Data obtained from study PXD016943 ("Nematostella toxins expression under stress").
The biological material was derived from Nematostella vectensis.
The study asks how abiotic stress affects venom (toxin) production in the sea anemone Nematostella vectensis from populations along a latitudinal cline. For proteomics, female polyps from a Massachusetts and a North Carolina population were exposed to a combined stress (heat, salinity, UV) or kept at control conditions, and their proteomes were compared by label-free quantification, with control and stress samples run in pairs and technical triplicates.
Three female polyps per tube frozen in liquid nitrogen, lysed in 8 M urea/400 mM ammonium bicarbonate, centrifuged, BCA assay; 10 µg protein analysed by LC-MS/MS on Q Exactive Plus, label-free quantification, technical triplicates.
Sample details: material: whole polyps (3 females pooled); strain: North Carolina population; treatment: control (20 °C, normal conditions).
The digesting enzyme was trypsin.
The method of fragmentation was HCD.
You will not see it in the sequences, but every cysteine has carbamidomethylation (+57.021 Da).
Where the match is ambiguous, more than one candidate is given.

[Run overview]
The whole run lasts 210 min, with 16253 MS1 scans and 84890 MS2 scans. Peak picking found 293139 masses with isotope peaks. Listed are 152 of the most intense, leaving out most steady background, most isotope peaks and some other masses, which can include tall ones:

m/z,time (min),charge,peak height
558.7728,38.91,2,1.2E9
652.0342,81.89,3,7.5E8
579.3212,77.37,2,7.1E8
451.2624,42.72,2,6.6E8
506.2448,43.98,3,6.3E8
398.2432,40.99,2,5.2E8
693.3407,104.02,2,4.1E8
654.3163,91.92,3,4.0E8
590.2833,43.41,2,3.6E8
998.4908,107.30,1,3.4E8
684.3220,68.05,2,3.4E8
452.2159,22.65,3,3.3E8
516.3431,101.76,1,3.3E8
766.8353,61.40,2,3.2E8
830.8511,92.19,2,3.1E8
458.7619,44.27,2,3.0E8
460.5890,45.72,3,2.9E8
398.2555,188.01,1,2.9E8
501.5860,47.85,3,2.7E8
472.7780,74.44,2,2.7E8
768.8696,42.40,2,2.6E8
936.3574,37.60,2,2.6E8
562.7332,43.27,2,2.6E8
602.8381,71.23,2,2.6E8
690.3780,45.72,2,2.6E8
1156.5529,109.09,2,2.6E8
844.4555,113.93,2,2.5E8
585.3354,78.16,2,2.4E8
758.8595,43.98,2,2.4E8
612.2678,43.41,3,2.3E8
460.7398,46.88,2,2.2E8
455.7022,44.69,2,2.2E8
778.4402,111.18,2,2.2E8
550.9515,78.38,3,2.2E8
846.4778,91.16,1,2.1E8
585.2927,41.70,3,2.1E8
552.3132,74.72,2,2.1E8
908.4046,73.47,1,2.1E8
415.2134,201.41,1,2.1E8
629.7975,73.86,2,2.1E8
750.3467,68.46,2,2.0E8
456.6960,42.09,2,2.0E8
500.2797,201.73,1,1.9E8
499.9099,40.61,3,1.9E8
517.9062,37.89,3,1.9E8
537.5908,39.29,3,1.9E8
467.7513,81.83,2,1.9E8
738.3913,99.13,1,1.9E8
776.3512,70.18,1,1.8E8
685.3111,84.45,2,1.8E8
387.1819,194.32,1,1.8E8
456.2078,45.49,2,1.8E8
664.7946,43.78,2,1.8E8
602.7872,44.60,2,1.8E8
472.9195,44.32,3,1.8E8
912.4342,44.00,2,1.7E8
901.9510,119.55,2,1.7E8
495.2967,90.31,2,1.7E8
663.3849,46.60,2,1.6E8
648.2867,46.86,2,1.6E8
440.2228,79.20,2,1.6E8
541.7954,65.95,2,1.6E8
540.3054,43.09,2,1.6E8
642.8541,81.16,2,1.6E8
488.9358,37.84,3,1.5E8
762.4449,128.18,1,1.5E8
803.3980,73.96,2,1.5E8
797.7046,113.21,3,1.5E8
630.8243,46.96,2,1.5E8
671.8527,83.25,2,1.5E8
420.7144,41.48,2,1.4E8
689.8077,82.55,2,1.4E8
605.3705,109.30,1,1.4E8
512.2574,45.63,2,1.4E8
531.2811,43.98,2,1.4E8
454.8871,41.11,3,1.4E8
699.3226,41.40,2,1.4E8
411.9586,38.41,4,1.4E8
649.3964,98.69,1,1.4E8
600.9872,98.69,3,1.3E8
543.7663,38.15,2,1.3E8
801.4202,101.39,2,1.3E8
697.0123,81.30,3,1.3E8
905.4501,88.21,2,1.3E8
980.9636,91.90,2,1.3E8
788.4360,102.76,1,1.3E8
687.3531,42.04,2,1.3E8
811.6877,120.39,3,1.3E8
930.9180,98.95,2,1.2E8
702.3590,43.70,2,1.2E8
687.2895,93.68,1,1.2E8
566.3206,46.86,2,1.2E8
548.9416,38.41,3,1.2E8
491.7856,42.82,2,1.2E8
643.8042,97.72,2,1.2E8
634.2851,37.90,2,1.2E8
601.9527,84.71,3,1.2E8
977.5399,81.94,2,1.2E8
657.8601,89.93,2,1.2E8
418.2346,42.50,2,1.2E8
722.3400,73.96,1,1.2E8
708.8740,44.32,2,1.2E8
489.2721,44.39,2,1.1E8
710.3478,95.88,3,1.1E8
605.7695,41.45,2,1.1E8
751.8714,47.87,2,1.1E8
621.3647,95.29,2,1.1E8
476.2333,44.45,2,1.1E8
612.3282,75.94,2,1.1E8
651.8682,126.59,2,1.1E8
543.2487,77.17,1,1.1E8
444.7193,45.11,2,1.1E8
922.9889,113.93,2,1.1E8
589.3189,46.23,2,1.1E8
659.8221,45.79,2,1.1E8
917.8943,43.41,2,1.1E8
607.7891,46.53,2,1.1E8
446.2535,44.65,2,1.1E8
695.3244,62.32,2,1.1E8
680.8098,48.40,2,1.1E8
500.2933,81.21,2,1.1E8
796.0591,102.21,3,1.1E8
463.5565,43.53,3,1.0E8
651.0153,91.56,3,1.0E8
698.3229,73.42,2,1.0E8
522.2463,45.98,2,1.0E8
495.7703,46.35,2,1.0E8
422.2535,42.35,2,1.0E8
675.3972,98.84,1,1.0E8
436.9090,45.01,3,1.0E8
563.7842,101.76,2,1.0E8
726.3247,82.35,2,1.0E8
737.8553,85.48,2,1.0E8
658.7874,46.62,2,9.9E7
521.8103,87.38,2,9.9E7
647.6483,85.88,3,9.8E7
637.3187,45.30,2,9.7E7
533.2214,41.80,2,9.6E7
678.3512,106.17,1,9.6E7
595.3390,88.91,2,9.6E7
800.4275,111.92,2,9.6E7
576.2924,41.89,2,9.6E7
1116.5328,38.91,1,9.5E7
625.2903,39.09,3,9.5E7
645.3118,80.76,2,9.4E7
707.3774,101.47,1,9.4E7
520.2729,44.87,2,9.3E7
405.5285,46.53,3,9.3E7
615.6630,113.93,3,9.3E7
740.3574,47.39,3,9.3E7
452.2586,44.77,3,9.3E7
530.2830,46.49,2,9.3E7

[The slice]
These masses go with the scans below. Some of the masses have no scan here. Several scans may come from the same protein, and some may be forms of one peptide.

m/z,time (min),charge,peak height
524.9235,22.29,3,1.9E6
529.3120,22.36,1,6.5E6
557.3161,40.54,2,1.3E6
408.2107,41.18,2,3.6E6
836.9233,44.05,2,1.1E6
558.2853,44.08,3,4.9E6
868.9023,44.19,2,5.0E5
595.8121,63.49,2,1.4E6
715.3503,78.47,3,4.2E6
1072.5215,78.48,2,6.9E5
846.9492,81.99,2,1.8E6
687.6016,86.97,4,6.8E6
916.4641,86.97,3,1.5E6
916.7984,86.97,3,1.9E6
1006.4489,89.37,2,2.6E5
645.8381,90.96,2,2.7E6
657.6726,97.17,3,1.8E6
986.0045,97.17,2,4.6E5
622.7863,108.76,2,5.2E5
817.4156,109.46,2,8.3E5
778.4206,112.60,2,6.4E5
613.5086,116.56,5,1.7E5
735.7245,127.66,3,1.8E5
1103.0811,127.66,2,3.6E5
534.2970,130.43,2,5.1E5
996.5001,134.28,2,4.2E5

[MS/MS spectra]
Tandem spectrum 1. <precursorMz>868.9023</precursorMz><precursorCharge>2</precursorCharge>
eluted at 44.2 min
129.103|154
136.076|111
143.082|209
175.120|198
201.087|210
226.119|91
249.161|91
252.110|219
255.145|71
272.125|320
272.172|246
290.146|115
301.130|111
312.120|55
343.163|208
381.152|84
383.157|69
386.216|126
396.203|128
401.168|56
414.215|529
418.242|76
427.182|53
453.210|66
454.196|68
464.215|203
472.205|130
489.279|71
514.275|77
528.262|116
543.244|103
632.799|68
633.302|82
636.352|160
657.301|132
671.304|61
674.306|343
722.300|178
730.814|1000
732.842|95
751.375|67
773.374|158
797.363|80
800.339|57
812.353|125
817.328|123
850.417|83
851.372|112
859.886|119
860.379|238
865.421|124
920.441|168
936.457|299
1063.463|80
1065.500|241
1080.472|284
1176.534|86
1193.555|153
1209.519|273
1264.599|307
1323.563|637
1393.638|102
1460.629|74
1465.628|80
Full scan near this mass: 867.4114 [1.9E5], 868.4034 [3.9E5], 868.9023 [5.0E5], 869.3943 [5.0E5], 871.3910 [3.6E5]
Top candidate: AAEAEAQEANDFAKDR selected as M+1 - high
Source protein: Aspartate--tRNA ligase, cytoplasmic (NEMVEDRAFT_v1g205625, A7S265)
Peak annotations: 143.082 = b_2; 175.120 = y_1; 272.125 = b_3; 290.146 = y_2; 343.163 = b_4; 401.168 = AEAE internal; 418.242 = y_3; 454.196 = b_5-H2O; 472.205 = b_5; 489.279 = y_4; 543.244 = b_6; 632.799 = y_11^2; 633.302 = y_11^2 iso1; 636.352 = y_5; 671.304 = b_7; 732.842 = y_13^2; 751.375 = y_6; 797.363 = y_14^2; 800.339 = b_8; 859.886 = precursor-NH3^2; 865.421 = y_7; 936.457 = y_8; 1065.500 = y_9; 1176.534 = y_10-NH3; 1193.555 = y_10; 1264.599 = y_11; 1393.638 = y_12

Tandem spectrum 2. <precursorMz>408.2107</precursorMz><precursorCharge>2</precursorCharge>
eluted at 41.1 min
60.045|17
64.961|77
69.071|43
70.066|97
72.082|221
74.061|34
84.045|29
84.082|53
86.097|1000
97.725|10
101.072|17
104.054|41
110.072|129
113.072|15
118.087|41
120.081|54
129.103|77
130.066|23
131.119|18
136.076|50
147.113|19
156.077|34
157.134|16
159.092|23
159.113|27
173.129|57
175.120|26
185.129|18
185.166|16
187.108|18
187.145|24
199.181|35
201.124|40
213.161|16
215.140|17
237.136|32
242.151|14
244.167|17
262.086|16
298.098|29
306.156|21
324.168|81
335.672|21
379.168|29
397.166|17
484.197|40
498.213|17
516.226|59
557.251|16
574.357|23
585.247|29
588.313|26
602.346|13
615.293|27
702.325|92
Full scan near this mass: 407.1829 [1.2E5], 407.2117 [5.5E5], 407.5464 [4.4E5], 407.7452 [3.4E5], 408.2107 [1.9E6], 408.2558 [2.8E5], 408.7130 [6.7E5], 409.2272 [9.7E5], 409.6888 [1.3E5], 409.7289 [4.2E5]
Top candidate: ISVHCTV - medium
Source protein: Large ribosomal subunit protein uL5 (NEMVEDRAFT_v1g193684, A7SUJ1), if the peptide is right
Peak annotations: 60.045 = imm S; 72.082 = imm V; 74.061 = imm T; 86.097 = imm L/I; 110.072 = imm H; 118.087 = y_1; 159.113 = SV-CO internal; 173.129 = a_2; 187.108 = SV internal; 201.124 = b_2; 237.136 = VH internal; 262.086 = CT internal; 298.098 = HC internal; 306.156 = SVH-H2O internal; 324.168 = SVH internal; 379.168 = y_3; 397.166 = VHC internal; 484.197 = SVHC internal; 498.213 = y_4-H2O; 516.226 = y_4; 615.293 = y_5; 702.325 = y_6

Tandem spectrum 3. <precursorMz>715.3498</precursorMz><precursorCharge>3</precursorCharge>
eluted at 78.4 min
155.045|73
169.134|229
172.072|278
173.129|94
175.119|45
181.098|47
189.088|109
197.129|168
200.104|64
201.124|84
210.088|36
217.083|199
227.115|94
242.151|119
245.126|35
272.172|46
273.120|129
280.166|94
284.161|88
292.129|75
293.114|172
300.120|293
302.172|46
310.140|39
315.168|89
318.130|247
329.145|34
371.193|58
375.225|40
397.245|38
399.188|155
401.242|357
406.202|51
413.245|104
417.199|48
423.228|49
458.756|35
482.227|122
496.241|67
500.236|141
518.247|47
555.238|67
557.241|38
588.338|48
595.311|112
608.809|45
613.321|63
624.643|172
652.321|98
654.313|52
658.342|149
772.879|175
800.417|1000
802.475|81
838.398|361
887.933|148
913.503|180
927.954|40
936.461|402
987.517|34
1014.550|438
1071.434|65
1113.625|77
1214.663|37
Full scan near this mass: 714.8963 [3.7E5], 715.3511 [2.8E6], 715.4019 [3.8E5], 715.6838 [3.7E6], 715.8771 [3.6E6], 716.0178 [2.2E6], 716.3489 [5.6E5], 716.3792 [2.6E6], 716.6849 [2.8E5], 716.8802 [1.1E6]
Top candidate: GNTPVMNDVNGEDPYRIPR - high
Source protein: ethanolamine-phosphate cytidylyltransferase (NEMVEDRAFT_v1g175500, A7SY83)
Peak annotations: 155.045 = b_2-NH3; 172.072 = b_2; 175.119 = y_1; 245.126 = a_3; 272.172 = y_2; 273.120 = b_3; 329.145 = NDV internal; 401.242 = y_6^2; 458.756 = y_7^2; 557.241 = PVMND internal; 608.809 = y_10^2; 624.643 = y_16^3; 658.342 = y_11^2; 772.879 = y_13^2; 838.398 = y_14^2; 887.933 = y_15^2; 927.954 = y_16-NH3^2; 936.461 = y_16^2

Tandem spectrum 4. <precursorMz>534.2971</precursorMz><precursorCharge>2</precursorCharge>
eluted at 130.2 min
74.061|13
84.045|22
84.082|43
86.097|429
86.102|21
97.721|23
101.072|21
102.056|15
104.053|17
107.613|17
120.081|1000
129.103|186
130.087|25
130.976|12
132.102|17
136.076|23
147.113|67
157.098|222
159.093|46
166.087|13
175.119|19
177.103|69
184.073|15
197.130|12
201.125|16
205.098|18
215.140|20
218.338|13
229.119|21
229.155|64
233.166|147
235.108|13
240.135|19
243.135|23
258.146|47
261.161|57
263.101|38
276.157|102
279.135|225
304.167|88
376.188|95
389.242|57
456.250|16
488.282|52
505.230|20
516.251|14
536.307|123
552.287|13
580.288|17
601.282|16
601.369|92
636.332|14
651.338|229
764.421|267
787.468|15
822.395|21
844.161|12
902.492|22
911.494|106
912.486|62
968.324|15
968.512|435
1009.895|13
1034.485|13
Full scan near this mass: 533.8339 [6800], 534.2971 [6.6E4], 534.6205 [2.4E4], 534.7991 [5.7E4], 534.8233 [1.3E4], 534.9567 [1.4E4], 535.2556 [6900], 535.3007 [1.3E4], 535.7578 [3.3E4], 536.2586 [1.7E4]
Top candidate: VGFLDFLEK - high
Source protein: ethanolamine-phosphate cytidylyltransferase (NEMVEDRAFT_v1g175500, A7SY83)
Peak annotations: 84.045 = imm E-H2O; 84.082 = imm K-NH3; 86.097 = imm L/I; 102.056 = imm E; 120.081 = imm F; 129.103 = a_2; 130.087 = y_1-NH3; 147.113 = y_1; 157.098 = b_2; 177.103 = GF-CO internal; 201.125 = LD-CO internal; 205.098 = GF internal; 215.140 = LE-CO internal; 229.119 = LD internal; 233.166 = FL-CO internal; 235.108 = DF-CO internal; 243.135 = LE internal; 258.146 = y_2-H2O; 261.161 = FL internal; 263.101 = DF internal; 276.157 = y_2; 304.167 = b_3; 376.188 = FLD internal; 389.242 = y_3; 456.250 = y_7^2; 505.230 = DFLE internal; 536.307 = y_4; 651.338 = y_5; 764.421 = y_6; 911.494 = y_7; 968.512 = y_8

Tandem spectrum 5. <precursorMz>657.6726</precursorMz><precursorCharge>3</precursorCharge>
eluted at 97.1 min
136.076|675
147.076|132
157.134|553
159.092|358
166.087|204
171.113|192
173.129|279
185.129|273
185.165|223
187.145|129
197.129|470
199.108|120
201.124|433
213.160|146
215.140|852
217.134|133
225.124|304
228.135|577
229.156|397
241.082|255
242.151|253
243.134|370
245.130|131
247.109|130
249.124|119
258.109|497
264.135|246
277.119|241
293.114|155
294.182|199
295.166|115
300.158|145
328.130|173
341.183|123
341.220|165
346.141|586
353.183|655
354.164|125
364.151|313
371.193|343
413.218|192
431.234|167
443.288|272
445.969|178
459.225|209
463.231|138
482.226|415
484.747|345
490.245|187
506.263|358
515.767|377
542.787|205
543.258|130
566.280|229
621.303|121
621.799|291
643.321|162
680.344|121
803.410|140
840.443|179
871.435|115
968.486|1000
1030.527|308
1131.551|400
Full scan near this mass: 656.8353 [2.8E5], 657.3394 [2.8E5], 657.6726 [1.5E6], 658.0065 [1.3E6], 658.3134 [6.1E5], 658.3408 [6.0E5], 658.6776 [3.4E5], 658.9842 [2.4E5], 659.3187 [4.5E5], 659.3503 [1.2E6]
Top candidate: AIGELQEIEDNHTLFNK - fairly high
Source protein: Oxysterol-binding protein (NEMVEDRAFT_v1g163524, A7RWH9)
Peak annotations: 157.134 = a_2; 185.129 = b_2; 242.151 = b_3; 353.183 = b_4-H2O; 371.193 = b_4; 680.344 = y_11^2

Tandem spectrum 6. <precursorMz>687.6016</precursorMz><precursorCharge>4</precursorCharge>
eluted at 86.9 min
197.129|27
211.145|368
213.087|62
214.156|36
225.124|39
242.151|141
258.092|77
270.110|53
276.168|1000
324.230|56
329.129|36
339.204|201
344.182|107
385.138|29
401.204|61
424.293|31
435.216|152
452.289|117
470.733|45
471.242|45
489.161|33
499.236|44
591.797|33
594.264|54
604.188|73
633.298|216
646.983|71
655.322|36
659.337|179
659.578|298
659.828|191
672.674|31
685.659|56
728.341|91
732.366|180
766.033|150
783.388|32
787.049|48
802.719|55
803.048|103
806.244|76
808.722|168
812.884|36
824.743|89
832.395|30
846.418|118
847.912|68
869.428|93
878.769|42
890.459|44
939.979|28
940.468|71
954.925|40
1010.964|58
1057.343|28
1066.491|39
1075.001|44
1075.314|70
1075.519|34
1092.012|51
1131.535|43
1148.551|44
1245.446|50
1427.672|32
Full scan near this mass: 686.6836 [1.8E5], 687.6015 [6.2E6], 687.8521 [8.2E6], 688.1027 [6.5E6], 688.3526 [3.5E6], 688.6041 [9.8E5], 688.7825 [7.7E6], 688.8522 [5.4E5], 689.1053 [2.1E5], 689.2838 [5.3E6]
Top candidate: LPLQIEDASRPETDELAHVNQDTR - high
Source protein: Aspartate--tRNA ligase, cytoplasmic (NEMVEDRAFT_v1g205625, A7S265)
Peak annotations: 211.145 = b_2; 214.156 = LQ-CO internal; 242.151 = LQ internal; 276.168 = y_2; 324.230 = b_3; 339.204 = PLQ internal; 424.293 = a_4; 435.216 = y_7^2; 452.289 = b_4; 470.733 = y_8^2; 591.797 = y_10^2; 633.298 = y_5; 646.983 = y_17^3; 672.674 = b_18^3; 728.341 = y_19^3; 732.366 = y_6; 766.033 = y_20^3; 808.722 = y_21^3; 812.884 = y_14^2; 824.743 = b_22^3; 846.418 = y_22^3; 847.912 = b_15^2; 869.428 = y_7; 878.769 = y_23^3; 939.979 = b_17^2; 940.468 = y_8; 1092.012 = y_19^2; 1148.551 = y_20^2

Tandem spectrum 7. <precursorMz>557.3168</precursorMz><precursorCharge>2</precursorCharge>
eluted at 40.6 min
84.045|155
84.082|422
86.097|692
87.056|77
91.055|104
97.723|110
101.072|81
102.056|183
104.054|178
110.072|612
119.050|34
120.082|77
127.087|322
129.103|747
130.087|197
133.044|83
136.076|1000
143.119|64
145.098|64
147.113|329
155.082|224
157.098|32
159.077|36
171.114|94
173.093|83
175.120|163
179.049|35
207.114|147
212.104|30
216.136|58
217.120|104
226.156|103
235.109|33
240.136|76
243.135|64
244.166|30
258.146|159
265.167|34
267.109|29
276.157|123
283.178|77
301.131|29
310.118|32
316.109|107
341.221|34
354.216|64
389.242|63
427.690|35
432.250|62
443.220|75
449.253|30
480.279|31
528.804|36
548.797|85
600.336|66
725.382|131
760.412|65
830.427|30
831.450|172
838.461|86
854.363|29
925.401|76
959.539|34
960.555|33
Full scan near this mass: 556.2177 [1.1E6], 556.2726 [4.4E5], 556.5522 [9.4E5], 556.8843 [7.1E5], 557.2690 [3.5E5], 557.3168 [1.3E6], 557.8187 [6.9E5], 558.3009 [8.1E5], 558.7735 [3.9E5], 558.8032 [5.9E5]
Top candidate: GPKAEEILEK - high
Source protein: Large ribosomal subunit protein uL5 (NEMVEDRAFT_v1g193684, A7SUJ1)
Peak annotations: 84.045 = imm E-H2O; 84.082 = imm K-NH3; 86.097 = imm L/I; 102.056 = imm E; 127.087 = a_2; 129.103 = y_1-H2O; 130.087 = y_1-NH3; 147.113 = y_1; 155.082 = b_2; 258.146 = y_2-H2O; 265.167 = b_3-H2O; 276.157 = y_2; 283.178 = b_3; 354.216 = b_4; 389.242 = y_3; 480.279 = y_8^2; 528.804 = y_9^2; 548.797 = precursor-NH3^2; 725.382 = b_7; 760.412 = y_6; 831.450 = y_7; 838.461 = b_8; 959.539 = y_8

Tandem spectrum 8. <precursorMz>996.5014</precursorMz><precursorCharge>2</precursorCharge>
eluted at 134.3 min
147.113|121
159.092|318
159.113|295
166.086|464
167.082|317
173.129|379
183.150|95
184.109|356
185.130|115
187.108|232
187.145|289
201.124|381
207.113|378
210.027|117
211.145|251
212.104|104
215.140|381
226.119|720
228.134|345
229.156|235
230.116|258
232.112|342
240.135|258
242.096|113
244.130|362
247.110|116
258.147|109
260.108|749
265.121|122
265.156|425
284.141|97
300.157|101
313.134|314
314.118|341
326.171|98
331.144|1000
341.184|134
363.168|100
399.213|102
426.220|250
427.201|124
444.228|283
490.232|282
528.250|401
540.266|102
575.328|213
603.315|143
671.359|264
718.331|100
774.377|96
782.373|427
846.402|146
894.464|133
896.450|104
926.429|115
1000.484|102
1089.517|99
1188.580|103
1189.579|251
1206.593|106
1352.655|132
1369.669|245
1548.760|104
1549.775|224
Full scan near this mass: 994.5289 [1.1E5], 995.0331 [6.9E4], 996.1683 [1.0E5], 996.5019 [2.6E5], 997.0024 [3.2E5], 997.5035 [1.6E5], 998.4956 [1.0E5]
Top candidate: QMALTGDFDKVYTIGSVF - fairly high
Source protein: Aspartate--tRNA ligase, cytoplasmic (NEMVEDRAFT_v1g205625, A7S265)
Peak annotations: 166.086 = y_1; 226.119 = GSV-H2O internal; 232.112 = a_2; 240.135 = IGS-H2O internal; 242.096 = b_2-H2O; 244.130 = GSV internal; 258.147 = IGS internal; 260.108 = b_2; 265.156 = y_2; 313.134 = b_3-H2O; 314.118 = b_3-NH3; 331.144 = b_3; 426.220 = b_4-H2O; 427.201 = b_4-NH3; 444.228 = b_4; 528.250 = b_5-NH3; 1089.517 = b_10-H2O; 1188.580 = b_11-H2O; 1206.593 = b_11; 1548.760 = y_14

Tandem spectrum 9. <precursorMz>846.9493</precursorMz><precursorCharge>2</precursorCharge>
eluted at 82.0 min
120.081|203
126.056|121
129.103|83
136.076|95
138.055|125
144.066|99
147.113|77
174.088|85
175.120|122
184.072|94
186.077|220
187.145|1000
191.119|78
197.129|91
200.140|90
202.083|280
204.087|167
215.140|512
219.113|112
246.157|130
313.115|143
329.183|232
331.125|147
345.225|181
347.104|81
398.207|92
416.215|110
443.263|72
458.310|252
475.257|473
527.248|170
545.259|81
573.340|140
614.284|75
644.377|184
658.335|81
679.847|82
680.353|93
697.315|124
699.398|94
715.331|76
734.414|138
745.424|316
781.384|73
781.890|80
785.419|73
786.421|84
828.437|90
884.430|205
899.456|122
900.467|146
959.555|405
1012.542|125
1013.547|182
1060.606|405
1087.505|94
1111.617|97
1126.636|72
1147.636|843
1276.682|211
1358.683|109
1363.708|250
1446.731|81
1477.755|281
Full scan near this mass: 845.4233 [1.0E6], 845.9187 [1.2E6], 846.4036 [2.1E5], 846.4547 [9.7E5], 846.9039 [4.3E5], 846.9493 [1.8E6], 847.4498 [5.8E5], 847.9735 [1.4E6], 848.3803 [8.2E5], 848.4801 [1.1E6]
Top candidate: TINSESTITTADIVAR selected as M+1 - high
Source protein: ethanolamine-phosphate cytidylyltransferase (NEMVEDRAFT_v1g175500, A7SY83)
Peak annotations: 174.088 = NS-CO internal; 175.120 = y_1; 184.072 = NS-H2O internal; 187.145 = a_2; 197.129 = b_2-H2O; 202.083 = NS internal; 215.140 = b_2; 246.157 = y_2; 313.115 = NSE-H2O internal; 329.183 = b_3; 331.125 = NSE internal; 345.225 = y_3; 398.207 = b_4-H2O; 416.215 = b_4; 458.310 = y_4; 527.248 = b_5-H2O; 545.259 = b_5; 573.340 = y_5; 614.284 = b_6-H2O; 644.377 = y_6; 715.331 = b_7-H2O; 745.424 = y_7; 959.555 = y_9; 1060.606 = y_10; 1147.636 = y_11; 1276.682 = y_12; 1363.708 = y_13; 1446.731 = b_14; 1477.755 = y_14

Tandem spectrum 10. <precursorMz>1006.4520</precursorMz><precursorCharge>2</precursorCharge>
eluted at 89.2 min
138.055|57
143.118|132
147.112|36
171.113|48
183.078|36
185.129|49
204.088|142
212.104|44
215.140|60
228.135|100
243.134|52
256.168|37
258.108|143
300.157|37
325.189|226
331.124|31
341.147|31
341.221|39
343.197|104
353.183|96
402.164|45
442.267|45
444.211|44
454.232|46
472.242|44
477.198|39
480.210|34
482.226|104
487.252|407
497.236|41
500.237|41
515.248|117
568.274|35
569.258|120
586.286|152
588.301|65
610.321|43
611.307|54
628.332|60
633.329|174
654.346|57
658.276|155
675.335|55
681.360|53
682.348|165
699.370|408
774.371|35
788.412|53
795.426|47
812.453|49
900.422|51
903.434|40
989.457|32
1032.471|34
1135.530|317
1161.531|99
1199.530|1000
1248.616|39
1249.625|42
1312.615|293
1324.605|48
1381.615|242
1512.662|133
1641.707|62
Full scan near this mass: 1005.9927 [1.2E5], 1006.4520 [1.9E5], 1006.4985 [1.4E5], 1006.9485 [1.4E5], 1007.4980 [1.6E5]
Top candidate: EAGIEMGYEEDLSTPNEK - high
Source protein: Aspartate--tRNA ligase, cytoplasmic (NEMVEDRAFT_v1g205625, A7S265)
Peak annotations: 147.112 = y_1; 183.078 = b_2-H2O; 258.108 = b_3; 300.157 = GIE internal; 341.147 = PNE internal; 353.183 = b_4-H2O; 472.242 = a_5; 482.226 = b_5-H2O; 487.252 = y_4; 500.237 = b_5; 588.301 = y_5; 675.335 = y_6; 788.412 = y_7; 903.434 = y_8; 1032.471 = y_9; 1161.531 = y_10; 1324.605 = y_11; 1381.615 = y_12; 1512.662 = y_13; 1641.707 = y_14

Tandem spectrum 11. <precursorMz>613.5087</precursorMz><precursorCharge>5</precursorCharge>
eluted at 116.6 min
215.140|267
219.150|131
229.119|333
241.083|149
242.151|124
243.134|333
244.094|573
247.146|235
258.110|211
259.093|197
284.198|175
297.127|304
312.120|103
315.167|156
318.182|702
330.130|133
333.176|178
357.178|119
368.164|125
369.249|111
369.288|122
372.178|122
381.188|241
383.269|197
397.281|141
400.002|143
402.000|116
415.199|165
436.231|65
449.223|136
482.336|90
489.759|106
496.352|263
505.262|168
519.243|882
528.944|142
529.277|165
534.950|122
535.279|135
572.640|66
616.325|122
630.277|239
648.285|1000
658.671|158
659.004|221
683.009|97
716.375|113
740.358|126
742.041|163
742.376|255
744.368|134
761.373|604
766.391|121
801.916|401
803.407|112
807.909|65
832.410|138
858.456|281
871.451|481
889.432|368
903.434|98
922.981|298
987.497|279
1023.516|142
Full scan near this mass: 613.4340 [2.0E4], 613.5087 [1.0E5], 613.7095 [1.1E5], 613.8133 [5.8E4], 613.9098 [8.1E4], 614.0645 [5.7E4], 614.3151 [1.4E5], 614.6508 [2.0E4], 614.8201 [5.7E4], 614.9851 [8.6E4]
Top candidate: unassigned

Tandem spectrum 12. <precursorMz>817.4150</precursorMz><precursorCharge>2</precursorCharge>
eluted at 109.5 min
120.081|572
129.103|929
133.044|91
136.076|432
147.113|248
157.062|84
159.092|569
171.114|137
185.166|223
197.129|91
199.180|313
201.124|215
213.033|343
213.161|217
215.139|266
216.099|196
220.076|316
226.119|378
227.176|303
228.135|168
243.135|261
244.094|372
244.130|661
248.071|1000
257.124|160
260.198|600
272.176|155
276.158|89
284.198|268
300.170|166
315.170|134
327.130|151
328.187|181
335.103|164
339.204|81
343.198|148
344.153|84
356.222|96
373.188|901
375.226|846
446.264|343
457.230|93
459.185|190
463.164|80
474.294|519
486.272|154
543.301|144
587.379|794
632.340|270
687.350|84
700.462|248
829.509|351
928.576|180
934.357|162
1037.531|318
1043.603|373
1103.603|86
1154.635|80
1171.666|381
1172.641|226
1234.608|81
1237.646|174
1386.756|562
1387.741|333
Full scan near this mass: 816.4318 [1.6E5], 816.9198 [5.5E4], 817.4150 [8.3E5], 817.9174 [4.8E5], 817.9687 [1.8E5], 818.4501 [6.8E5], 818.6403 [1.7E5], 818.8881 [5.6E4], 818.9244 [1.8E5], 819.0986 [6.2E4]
Top candidate: SCSQQDVEILVDKL - high
Source protein: Aspartate--tRNA ligase, cytoplasmic (NEMVEDRAFT_v1g205625, A7S265)
Peak annotations: 133.044 = imm C(cam); 220.076 = a_2; 248.071 = b_2; 260.198 = y_2; 328.187 = LVD internal; 335.103 = b_3; 343.198 = VDK internal; 356.222 = EIL internal; 375.226 = y_3; 457.230 = DVEI internal; 459.185 = SQQD internal; 463.164 = b_4; 474.294 = y_4; 587.379 = y_5; 700.462 = y_6; 829.509 = y_7; 928.576 = y_8; 934.357 = b_8; 1043.603 = y_9; 1154.635 = y_10-NH3; 1171.666 = y_10; 1386.756 = y_12

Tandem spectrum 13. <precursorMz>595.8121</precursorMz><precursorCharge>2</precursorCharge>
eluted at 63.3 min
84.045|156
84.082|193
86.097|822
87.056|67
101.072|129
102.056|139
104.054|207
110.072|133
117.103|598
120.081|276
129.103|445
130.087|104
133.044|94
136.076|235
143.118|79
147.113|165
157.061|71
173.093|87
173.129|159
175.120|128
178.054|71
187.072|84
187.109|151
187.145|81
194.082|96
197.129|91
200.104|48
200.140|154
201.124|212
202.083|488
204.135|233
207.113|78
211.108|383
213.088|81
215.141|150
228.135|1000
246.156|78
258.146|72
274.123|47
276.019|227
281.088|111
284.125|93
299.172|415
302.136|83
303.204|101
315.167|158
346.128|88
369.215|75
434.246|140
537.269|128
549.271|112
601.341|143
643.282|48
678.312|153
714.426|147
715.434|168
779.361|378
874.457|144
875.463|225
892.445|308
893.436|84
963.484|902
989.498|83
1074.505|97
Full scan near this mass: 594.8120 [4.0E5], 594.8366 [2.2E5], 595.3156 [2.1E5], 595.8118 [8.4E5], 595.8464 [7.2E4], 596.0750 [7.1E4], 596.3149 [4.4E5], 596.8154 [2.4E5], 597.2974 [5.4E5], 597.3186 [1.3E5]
Top candidate: VQALTEDMVGK - high
Source protein: Aspartate--tRNA ligase, cytoplasmic (NEMVEDRAFT_v1g205625, A7S265)
Peak annotations: 84.045 = imm E-H2O; 84.082 = imm K-NH3; 86.097 = imm L/I; 101.072 = imm Q; 102.056 = imm E; 104.054 = imm M; 129.103 = y_1-H2O; 130.087 = y_1-NH3; 147.113 = y_1; 187.109 = y_2-NH3; 187.145 = LT-CO internal; 197.129 = LT-H2O internal; 200.104 = QA internal; 200.140 = a_2; 204.135 = y_2; 211.108 = b_2-NH3; 215.141 = LT internal; 228.135 = b_2; 299.172 = b_3; 303.204 = y_3; 346.128 = TED internal; 434.246 = y_4; 537.269 = y_10-H2O^2; 549.271 = y_5; 678.312 = y_6; 779.361 = y_7; 892.445 = y_8; 963.484 = y_9

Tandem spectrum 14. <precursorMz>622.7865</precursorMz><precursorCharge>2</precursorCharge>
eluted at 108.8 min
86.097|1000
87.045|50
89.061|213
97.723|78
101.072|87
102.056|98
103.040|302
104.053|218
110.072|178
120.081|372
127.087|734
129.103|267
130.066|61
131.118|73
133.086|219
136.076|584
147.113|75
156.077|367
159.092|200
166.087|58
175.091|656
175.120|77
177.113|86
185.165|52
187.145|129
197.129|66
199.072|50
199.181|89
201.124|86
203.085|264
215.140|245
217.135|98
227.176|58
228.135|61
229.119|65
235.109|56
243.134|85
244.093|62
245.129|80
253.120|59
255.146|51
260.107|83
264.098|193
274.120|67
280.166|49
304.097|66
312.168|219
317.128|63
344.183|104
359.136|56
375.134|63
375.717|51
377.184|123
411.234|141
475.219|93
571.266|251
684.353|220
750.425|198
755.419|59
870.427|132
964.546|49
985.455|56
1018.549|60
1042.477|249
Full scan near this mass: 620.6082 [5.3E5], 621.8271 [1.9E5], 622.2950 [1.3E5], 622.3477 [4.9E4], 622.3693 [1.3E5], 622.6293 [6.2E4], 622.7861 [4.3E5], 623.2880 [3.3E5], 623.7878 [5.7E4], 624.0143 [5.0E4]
Top candidate: AMGDWLCVGVH - high
Source protein: ethanolamine-phosphate cytidylyltransferase (NEMVEDRAFT_v1g175500, A7SY83)
Peak annotations: 86.097 = imm L/I; 104.053 = imm M; 110.072 = imm H; 156.077 = y_1; 159.092 = imm W; 175.091 = a_2; 203.085 = b_2; 255.146 = y_2; 260.107 = b_3; 274.120 = LC internal; 304.097 = MGD internal; 312.168 = y_3; 317.128 = CVG internal; 359.136 = GDW internal; 375.134 = b_4; 411.234 = y_4; 571.266 = y_5; 684.353 = y_6; 870.427 = y_7; 985.455 = y_8; 1042.477 = y_9

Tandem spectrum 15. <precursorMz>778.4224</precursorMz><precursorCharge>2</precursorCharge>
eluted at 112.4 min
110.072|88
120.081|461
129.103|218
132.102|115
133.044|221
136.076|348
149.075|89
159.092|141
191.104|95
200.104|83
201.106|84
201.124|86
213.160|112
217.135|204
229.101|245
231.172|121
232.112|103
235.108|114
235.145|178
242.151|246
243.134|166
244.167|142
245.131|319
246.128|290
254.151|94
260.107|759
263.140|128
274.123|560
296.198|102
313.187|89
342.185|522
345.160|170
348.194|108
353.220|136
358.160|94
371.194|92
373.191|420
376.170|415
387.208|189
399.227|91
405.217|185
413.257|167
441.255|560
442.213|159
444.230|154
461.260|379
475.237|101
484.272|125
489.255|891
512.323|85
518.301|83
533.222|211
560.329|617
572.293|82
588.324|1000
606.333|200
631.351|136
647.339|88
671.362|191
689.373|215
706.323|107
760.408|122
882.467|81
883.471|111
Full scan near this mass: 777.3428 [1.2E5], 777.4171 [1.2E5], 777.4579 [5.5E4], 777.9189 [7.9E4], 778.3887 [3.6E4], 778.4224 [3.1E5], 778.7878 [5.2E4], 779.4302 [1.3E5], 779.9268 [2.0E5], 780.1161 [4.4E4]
Top candidate: no confident match

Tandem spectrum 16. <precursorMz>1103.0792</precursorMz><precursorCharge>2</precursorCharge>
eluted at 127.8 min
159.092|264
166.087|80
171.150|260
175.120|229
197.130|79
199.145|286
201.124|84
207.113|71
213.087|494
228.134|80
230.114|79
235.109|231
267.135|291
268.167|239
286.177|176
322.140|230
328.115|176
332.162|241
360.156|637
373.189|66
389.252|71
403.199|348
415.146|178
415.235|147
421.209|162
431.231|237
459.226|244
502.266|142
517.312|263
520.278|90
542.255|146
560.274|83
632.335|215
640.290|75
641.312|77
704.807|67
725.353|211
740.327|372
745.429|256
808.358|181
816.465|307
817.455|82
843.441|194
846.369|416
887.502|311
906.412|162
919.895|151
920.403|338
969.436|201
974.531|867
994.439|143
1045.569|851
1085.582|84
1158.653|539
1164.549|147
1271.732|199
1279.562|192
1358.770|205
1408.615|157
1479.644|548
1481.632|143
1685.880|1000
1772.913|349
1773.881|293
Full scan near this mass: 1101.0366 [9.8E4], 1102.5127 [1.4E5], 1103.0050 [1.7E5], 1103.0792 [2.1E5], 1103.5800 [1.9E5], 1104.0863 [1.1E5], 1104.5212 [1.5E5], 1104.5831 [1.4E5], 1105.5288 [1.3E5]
Top candidate: VVSFSPDDSLLASAALDQTIR - high
Source protein: WD40 repeat-like protein (NEMVEDRAFT_v1g94209, A7RUR9)
Peak annotations: 171.150 = a_2; 175.120 = y_1; 199.145 = b_2; 201.124 = SL internal; 207.113 = SF-CO internal; 213.087 = PD internal; 230.114 = QT internal; 235.109 = SF internal; 268.167 = b_3-H2O; 286.177 = b_3; 322.140 = SFS internal; 328.115 = PDD internal; 332.162 = FSP internal; 389.252 = y_3; 415.146 = SPDD internal; 415.235 = b_4-H2O; 421.209 = VSFS internal; 502.266 = b_5-H2O; 517.312 = y_4; 520.278 = b_5; 632.335 = y_5; 641.312 = PDDSLL internal; 745.429 = y_6; 816.465 = y_7; 843.441 = y_16^2; 887.502 = y_8; 974.531 = y_9; 1045.569 = y_10; 1158.653 = y_11; 1271.732 = y_12; 1358.770 = y_13; 1685.880 = y_16; 1772.913 = y_17

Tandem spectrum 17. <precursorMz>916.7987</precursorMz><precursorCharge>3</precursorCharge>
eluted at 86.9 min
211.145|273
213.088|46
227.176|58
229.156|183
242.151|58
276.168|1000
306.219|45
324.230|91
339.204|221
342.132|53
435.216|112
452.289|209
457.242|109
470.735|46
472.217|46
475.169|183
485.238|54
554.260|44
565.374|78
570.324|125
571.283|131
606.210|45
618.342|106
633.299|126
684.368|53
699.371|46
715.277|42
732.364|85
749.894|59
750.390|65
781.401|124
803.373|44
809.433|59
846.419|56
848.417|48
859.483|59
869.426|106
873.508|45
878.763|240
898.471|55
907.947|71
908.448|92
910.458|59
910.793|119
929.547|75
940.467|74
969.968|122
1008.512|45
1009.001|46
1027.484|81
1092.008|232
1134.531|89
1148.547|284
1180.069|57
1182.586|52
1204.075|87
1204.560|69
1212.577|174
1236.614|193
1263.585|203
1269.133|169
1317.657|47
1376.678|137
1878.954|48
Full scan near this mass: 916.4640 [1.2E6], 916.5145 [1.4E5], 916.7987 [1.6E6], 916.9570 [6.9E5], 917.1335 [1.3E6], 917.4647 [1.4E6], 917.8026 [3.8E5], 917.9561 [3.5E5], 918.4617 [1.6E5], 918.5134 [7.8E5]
Top candidate: LPLQIEDASRPETDELAHVNQDTR selected as M+1 - high
Source protein: Aspartate--tRNA ligase, cytoplasmic (NEMVEDRAFT_v1g205625, A7S265)
Peak annotations: 211.145 = b_2; 242.151 = LQ internal; 276.168 = y_2; 306.219 = b_3-H2O; 324.230 = b_3; 339.204 = PLQ internal; 435.216 = y_7^2; 452.289 = b_4; 470.735 = y_8^2; 475.169 = ETDE internal; 565.374 = b_5; 633.299 = y_5; 732.364 = y_6; 846.419 = y_22^3; 869.426 = y_7; 878.763 = y_23^3; 910.458 = precursor-H2O^3; 910.793 = precursor-NH3^3; 940.467 = y_8; 969.968 = y_17^2; 1008.512 = b_18^2; 1027.484 = y_18^2; 1092.008 = y_19^2; 1148.547 = y_20^2; 1182.586 = y_10; 1204.075 = y_21-NH3^2; 1212.577 = y_21^2; 1236.614 = b_22^2; 1269.133 = y_22^2; 1317.657 = y_23^2; 1878.954 = b_17

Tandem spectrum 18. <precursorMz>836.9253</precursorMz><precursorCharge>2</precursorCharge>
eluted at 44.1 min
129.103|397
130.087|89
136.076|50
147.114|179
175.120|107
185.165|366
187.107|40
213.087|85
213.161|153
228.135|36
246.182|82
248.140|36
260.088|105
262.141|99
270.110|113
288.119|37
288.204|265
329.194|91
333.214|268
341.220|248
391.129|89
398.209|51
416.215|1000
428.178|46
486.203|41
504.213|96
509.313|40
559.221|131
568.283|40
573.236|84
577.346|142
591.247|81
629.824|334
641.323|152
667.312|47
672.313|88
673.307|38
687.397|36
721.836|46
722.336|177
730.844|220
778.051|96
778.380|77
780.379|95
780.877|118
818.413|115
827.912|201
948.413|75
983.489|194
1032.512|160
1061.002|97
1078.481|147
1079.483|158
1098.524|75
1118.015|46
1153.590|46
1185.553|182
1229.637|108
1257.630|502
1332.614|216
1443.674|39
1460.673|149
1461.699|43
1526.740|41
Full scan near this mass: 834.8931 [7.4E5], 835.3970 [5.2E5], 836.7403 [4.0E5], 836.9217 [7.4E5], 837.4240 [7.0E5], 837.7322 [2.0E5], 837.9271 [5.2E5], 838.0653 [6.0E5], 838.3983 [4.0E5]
Top candidate: IVQFSDGREPQPGDK - high
Source protein: ethanolamine-phosphate cytidylyltransferase (NEMVEDRAFT_v1g175500, A7SY83)
Peak annotations: 129.103 = y_1-H2O; 130.087 = y_1-NH3; 147.114 = y_1; 185.165 = a_2; 213.161 = b_2; 228.135 = VQ internal; 260.088 = SDG internal; 262.141 = y_2; 270.110 = PGD internal; 341.220 = b_3; 398.209 = y_4-H2O; 416.215 = y_4; 641.323 = y_6; 721.836 = y_13-H2O^2; 722.336 = y_13-NH3^2; 730.844 = y_13^2; 780.379 = y_14^2; 780.877 = y_14^2 iso1; 827.912 = precursor-H2O^2; 983.489 = y_9; 1032.512 = b_9; 1098.524 = y_10; 1185.553 = y_11; 1229.637 = a_11; 1257.630 = b_11; 1332.614 = y_12; 1443.674 = y_13-NH3; 1460.673 = y_13; 1526.740 = b_14

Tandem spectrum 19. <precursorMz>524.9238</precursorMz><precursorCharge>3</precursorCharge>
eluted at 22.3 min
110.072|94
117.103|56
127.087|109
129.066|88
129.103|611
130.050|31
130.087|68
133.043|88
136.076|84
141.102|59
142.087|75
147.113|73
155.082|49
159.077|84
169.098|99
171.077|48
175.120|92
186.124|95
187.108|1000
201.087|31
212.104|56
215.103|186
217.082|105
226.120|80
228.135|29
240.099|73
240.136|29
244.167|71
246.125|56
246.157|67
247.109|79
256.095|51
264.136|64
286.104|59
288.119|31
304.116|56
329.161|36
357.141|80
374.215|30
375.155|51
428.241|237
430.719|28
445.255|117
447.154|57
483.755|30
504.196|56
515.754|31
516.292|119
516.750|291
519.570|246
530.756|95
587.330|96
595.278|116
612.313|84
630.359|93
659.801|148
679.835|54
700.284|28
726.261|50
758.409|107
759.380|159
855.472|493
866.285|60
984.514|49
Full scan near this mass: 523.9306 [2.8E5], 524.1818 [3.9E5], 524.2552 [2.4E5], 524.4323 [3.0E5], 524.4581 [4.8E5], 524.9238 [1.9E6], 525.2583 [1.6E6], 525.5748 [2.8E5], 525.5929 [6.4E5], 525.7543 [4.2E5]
Top candidate: DVTDSAEPGASGNKPK - fairly high
Source protein: BTB domain-containing protein (NEMVEDRAFT_v1g167625, A7S880)
Peak annotations: 129.103 = y_1-H2O; 130.087 = y_1-NH3; 147.113 = y_1; 187.108 = a_2; 215.103 = b_2; 226.120 = PGA internal; 244.167 = y_2; 286.104 = TDS-H2O internal; 288.119 = SAE internal; 304.116 = TDS internal; 375.155 = TDSA internal; 428.241 = y_9^2; 483.755 = y_10-H2O^2; 630.359 = y_6; 679.835 = y_14^2; 700.284 = b_7-H2O; 855.472 = y_9; 984.514 = y_10

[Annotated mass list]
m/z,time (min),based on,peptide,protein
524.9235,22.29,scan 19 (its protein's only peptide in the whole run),DVTDSAEPGASGNKPK,BTB domain-containing protein (A7S880) (rests on one peptide)
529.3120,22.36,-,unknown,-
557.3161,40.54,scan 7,GPKAEEILEK,Large ribosomal subunit protein uL5 (A7SUJ1)
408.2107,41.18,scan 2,ISVHCTV (uncertain),"Large ribosomal subunit protein uL5 (A7SUJ1), if the peptide is right"
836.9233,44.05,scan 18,IVQFSDGREPQPGDK,ethanolamine-phosphate cytidylyltransferase (A7SY83)
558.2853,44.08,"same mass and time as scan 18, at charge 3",IVQFSDGREPQPGDK,ethanolamine-phosphate cytidylyltransferase (A7SY83)
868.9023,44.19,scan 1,AAEAEAQEANDFAKDR selected as M+1,"Aspartate--tRNA ligase, cytoplasmic (A7S265)"
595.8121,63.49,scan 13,VQALTEDMVGK,"Aspartate--tRNA ligase, cytoplasmic (A7S265)"
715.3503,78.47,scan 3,GNTPVMNDVNGEDPYRIPR,ethanolamine-phosphate cytidylyltransferase (A7SY83)
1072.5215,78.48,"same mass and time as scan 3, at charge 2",GNTPVMNDVNGEDPYRIPR,ethanolamine-phosphate cytidylyltransferase (A7SY83)
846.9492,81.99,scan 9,TINSESTITTADIVAR selected as M+1,ethanolamine-phosphate cytidylyltransferase (A7SY83)
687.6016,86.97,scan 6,LPLQIEDASRPETDELAHVNQDTR,"Aspartate--tRNA ligase, cytoplasmic (A7S265)"
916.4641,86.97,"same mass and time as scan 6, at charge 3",LPLQIEDASRPETDELAHVNQDTR,"Aspartate--tRNA ligase, cytoplasmic (A7S265)"
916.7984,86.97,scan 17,LPLQIEDASRPETDELAHVNQDTR selected as M+1,"Aspartate--tRNA ligase, cytoplasmic (A7S265)"
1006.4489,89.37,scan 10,EAGIEMGYEEDLSTPNEK,"Aspartate--tRNA ligase, cytoplasmic (A7S265)"
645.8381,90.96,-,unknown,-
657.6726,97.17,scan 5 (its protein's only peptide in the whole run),AIGELQEIEDNHTLFNK,Oxysterol-binding protein (A7RWH9) (rests on one peptide)
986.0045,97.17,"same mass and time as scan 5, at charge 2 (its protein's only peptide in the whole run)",AIGELQEIEDNHTLFNK,Oxysterol-binding protein (A7RWH9) (rests on one peptide)
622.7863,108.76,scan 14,AMGDWLCVGVH,ethanolamine-phosphate cytidylyltransferase (A7SY83)
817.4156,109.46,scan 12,SCSQQDVEILVDKL,"Aspartate--tRNA ligase, cytoplasmic (A7S265)"
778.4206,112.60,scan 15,unknown,-
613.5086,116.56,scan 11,unknown,-
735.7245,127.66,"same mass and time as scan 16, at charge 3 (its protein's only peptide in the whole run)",VVSFSPDDSLLASAALDQTIR,WD40 repeat-like protein (A7RUR9) (rests on one peptide)
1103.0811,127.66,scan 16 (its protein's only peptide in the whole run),VVSFSPDDSLLASAALDQTIR,WD40 repeat-like protein (A7RUR9) (rests on one peptide)
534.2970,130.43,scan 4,VGFLDFLEK,ethanolamine-phosphate cytidylyltransferase (A7SY83)
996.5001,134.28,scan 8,QMALTGDFDKVYTIGSVF,"Aspartate--tRNA ligase, cytoplasmic (A7S265)"

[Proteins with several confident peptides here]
- Scans 1, 6, 8, 10, 12, 13 and 17: 6 peptides of Aspartate--tRNA ligase, cytoplasmic (NEMVEDRAFT_v1g205625, A7S265). These scans cover residues 22-37, 57-67, 138-151, 161-184, 260-277 and 362-379 of its 506 residues.
- Scans 3, 4, 9, 14 and 18: 5 peptides of ethanolamine-phosphate cytidylyltransferase (NEMVEDRAFT_v1g175500, A7SY83). These scans cover residues 37-47, 191-205, 218-226, 297-315 and 322-337 of its 373 residues.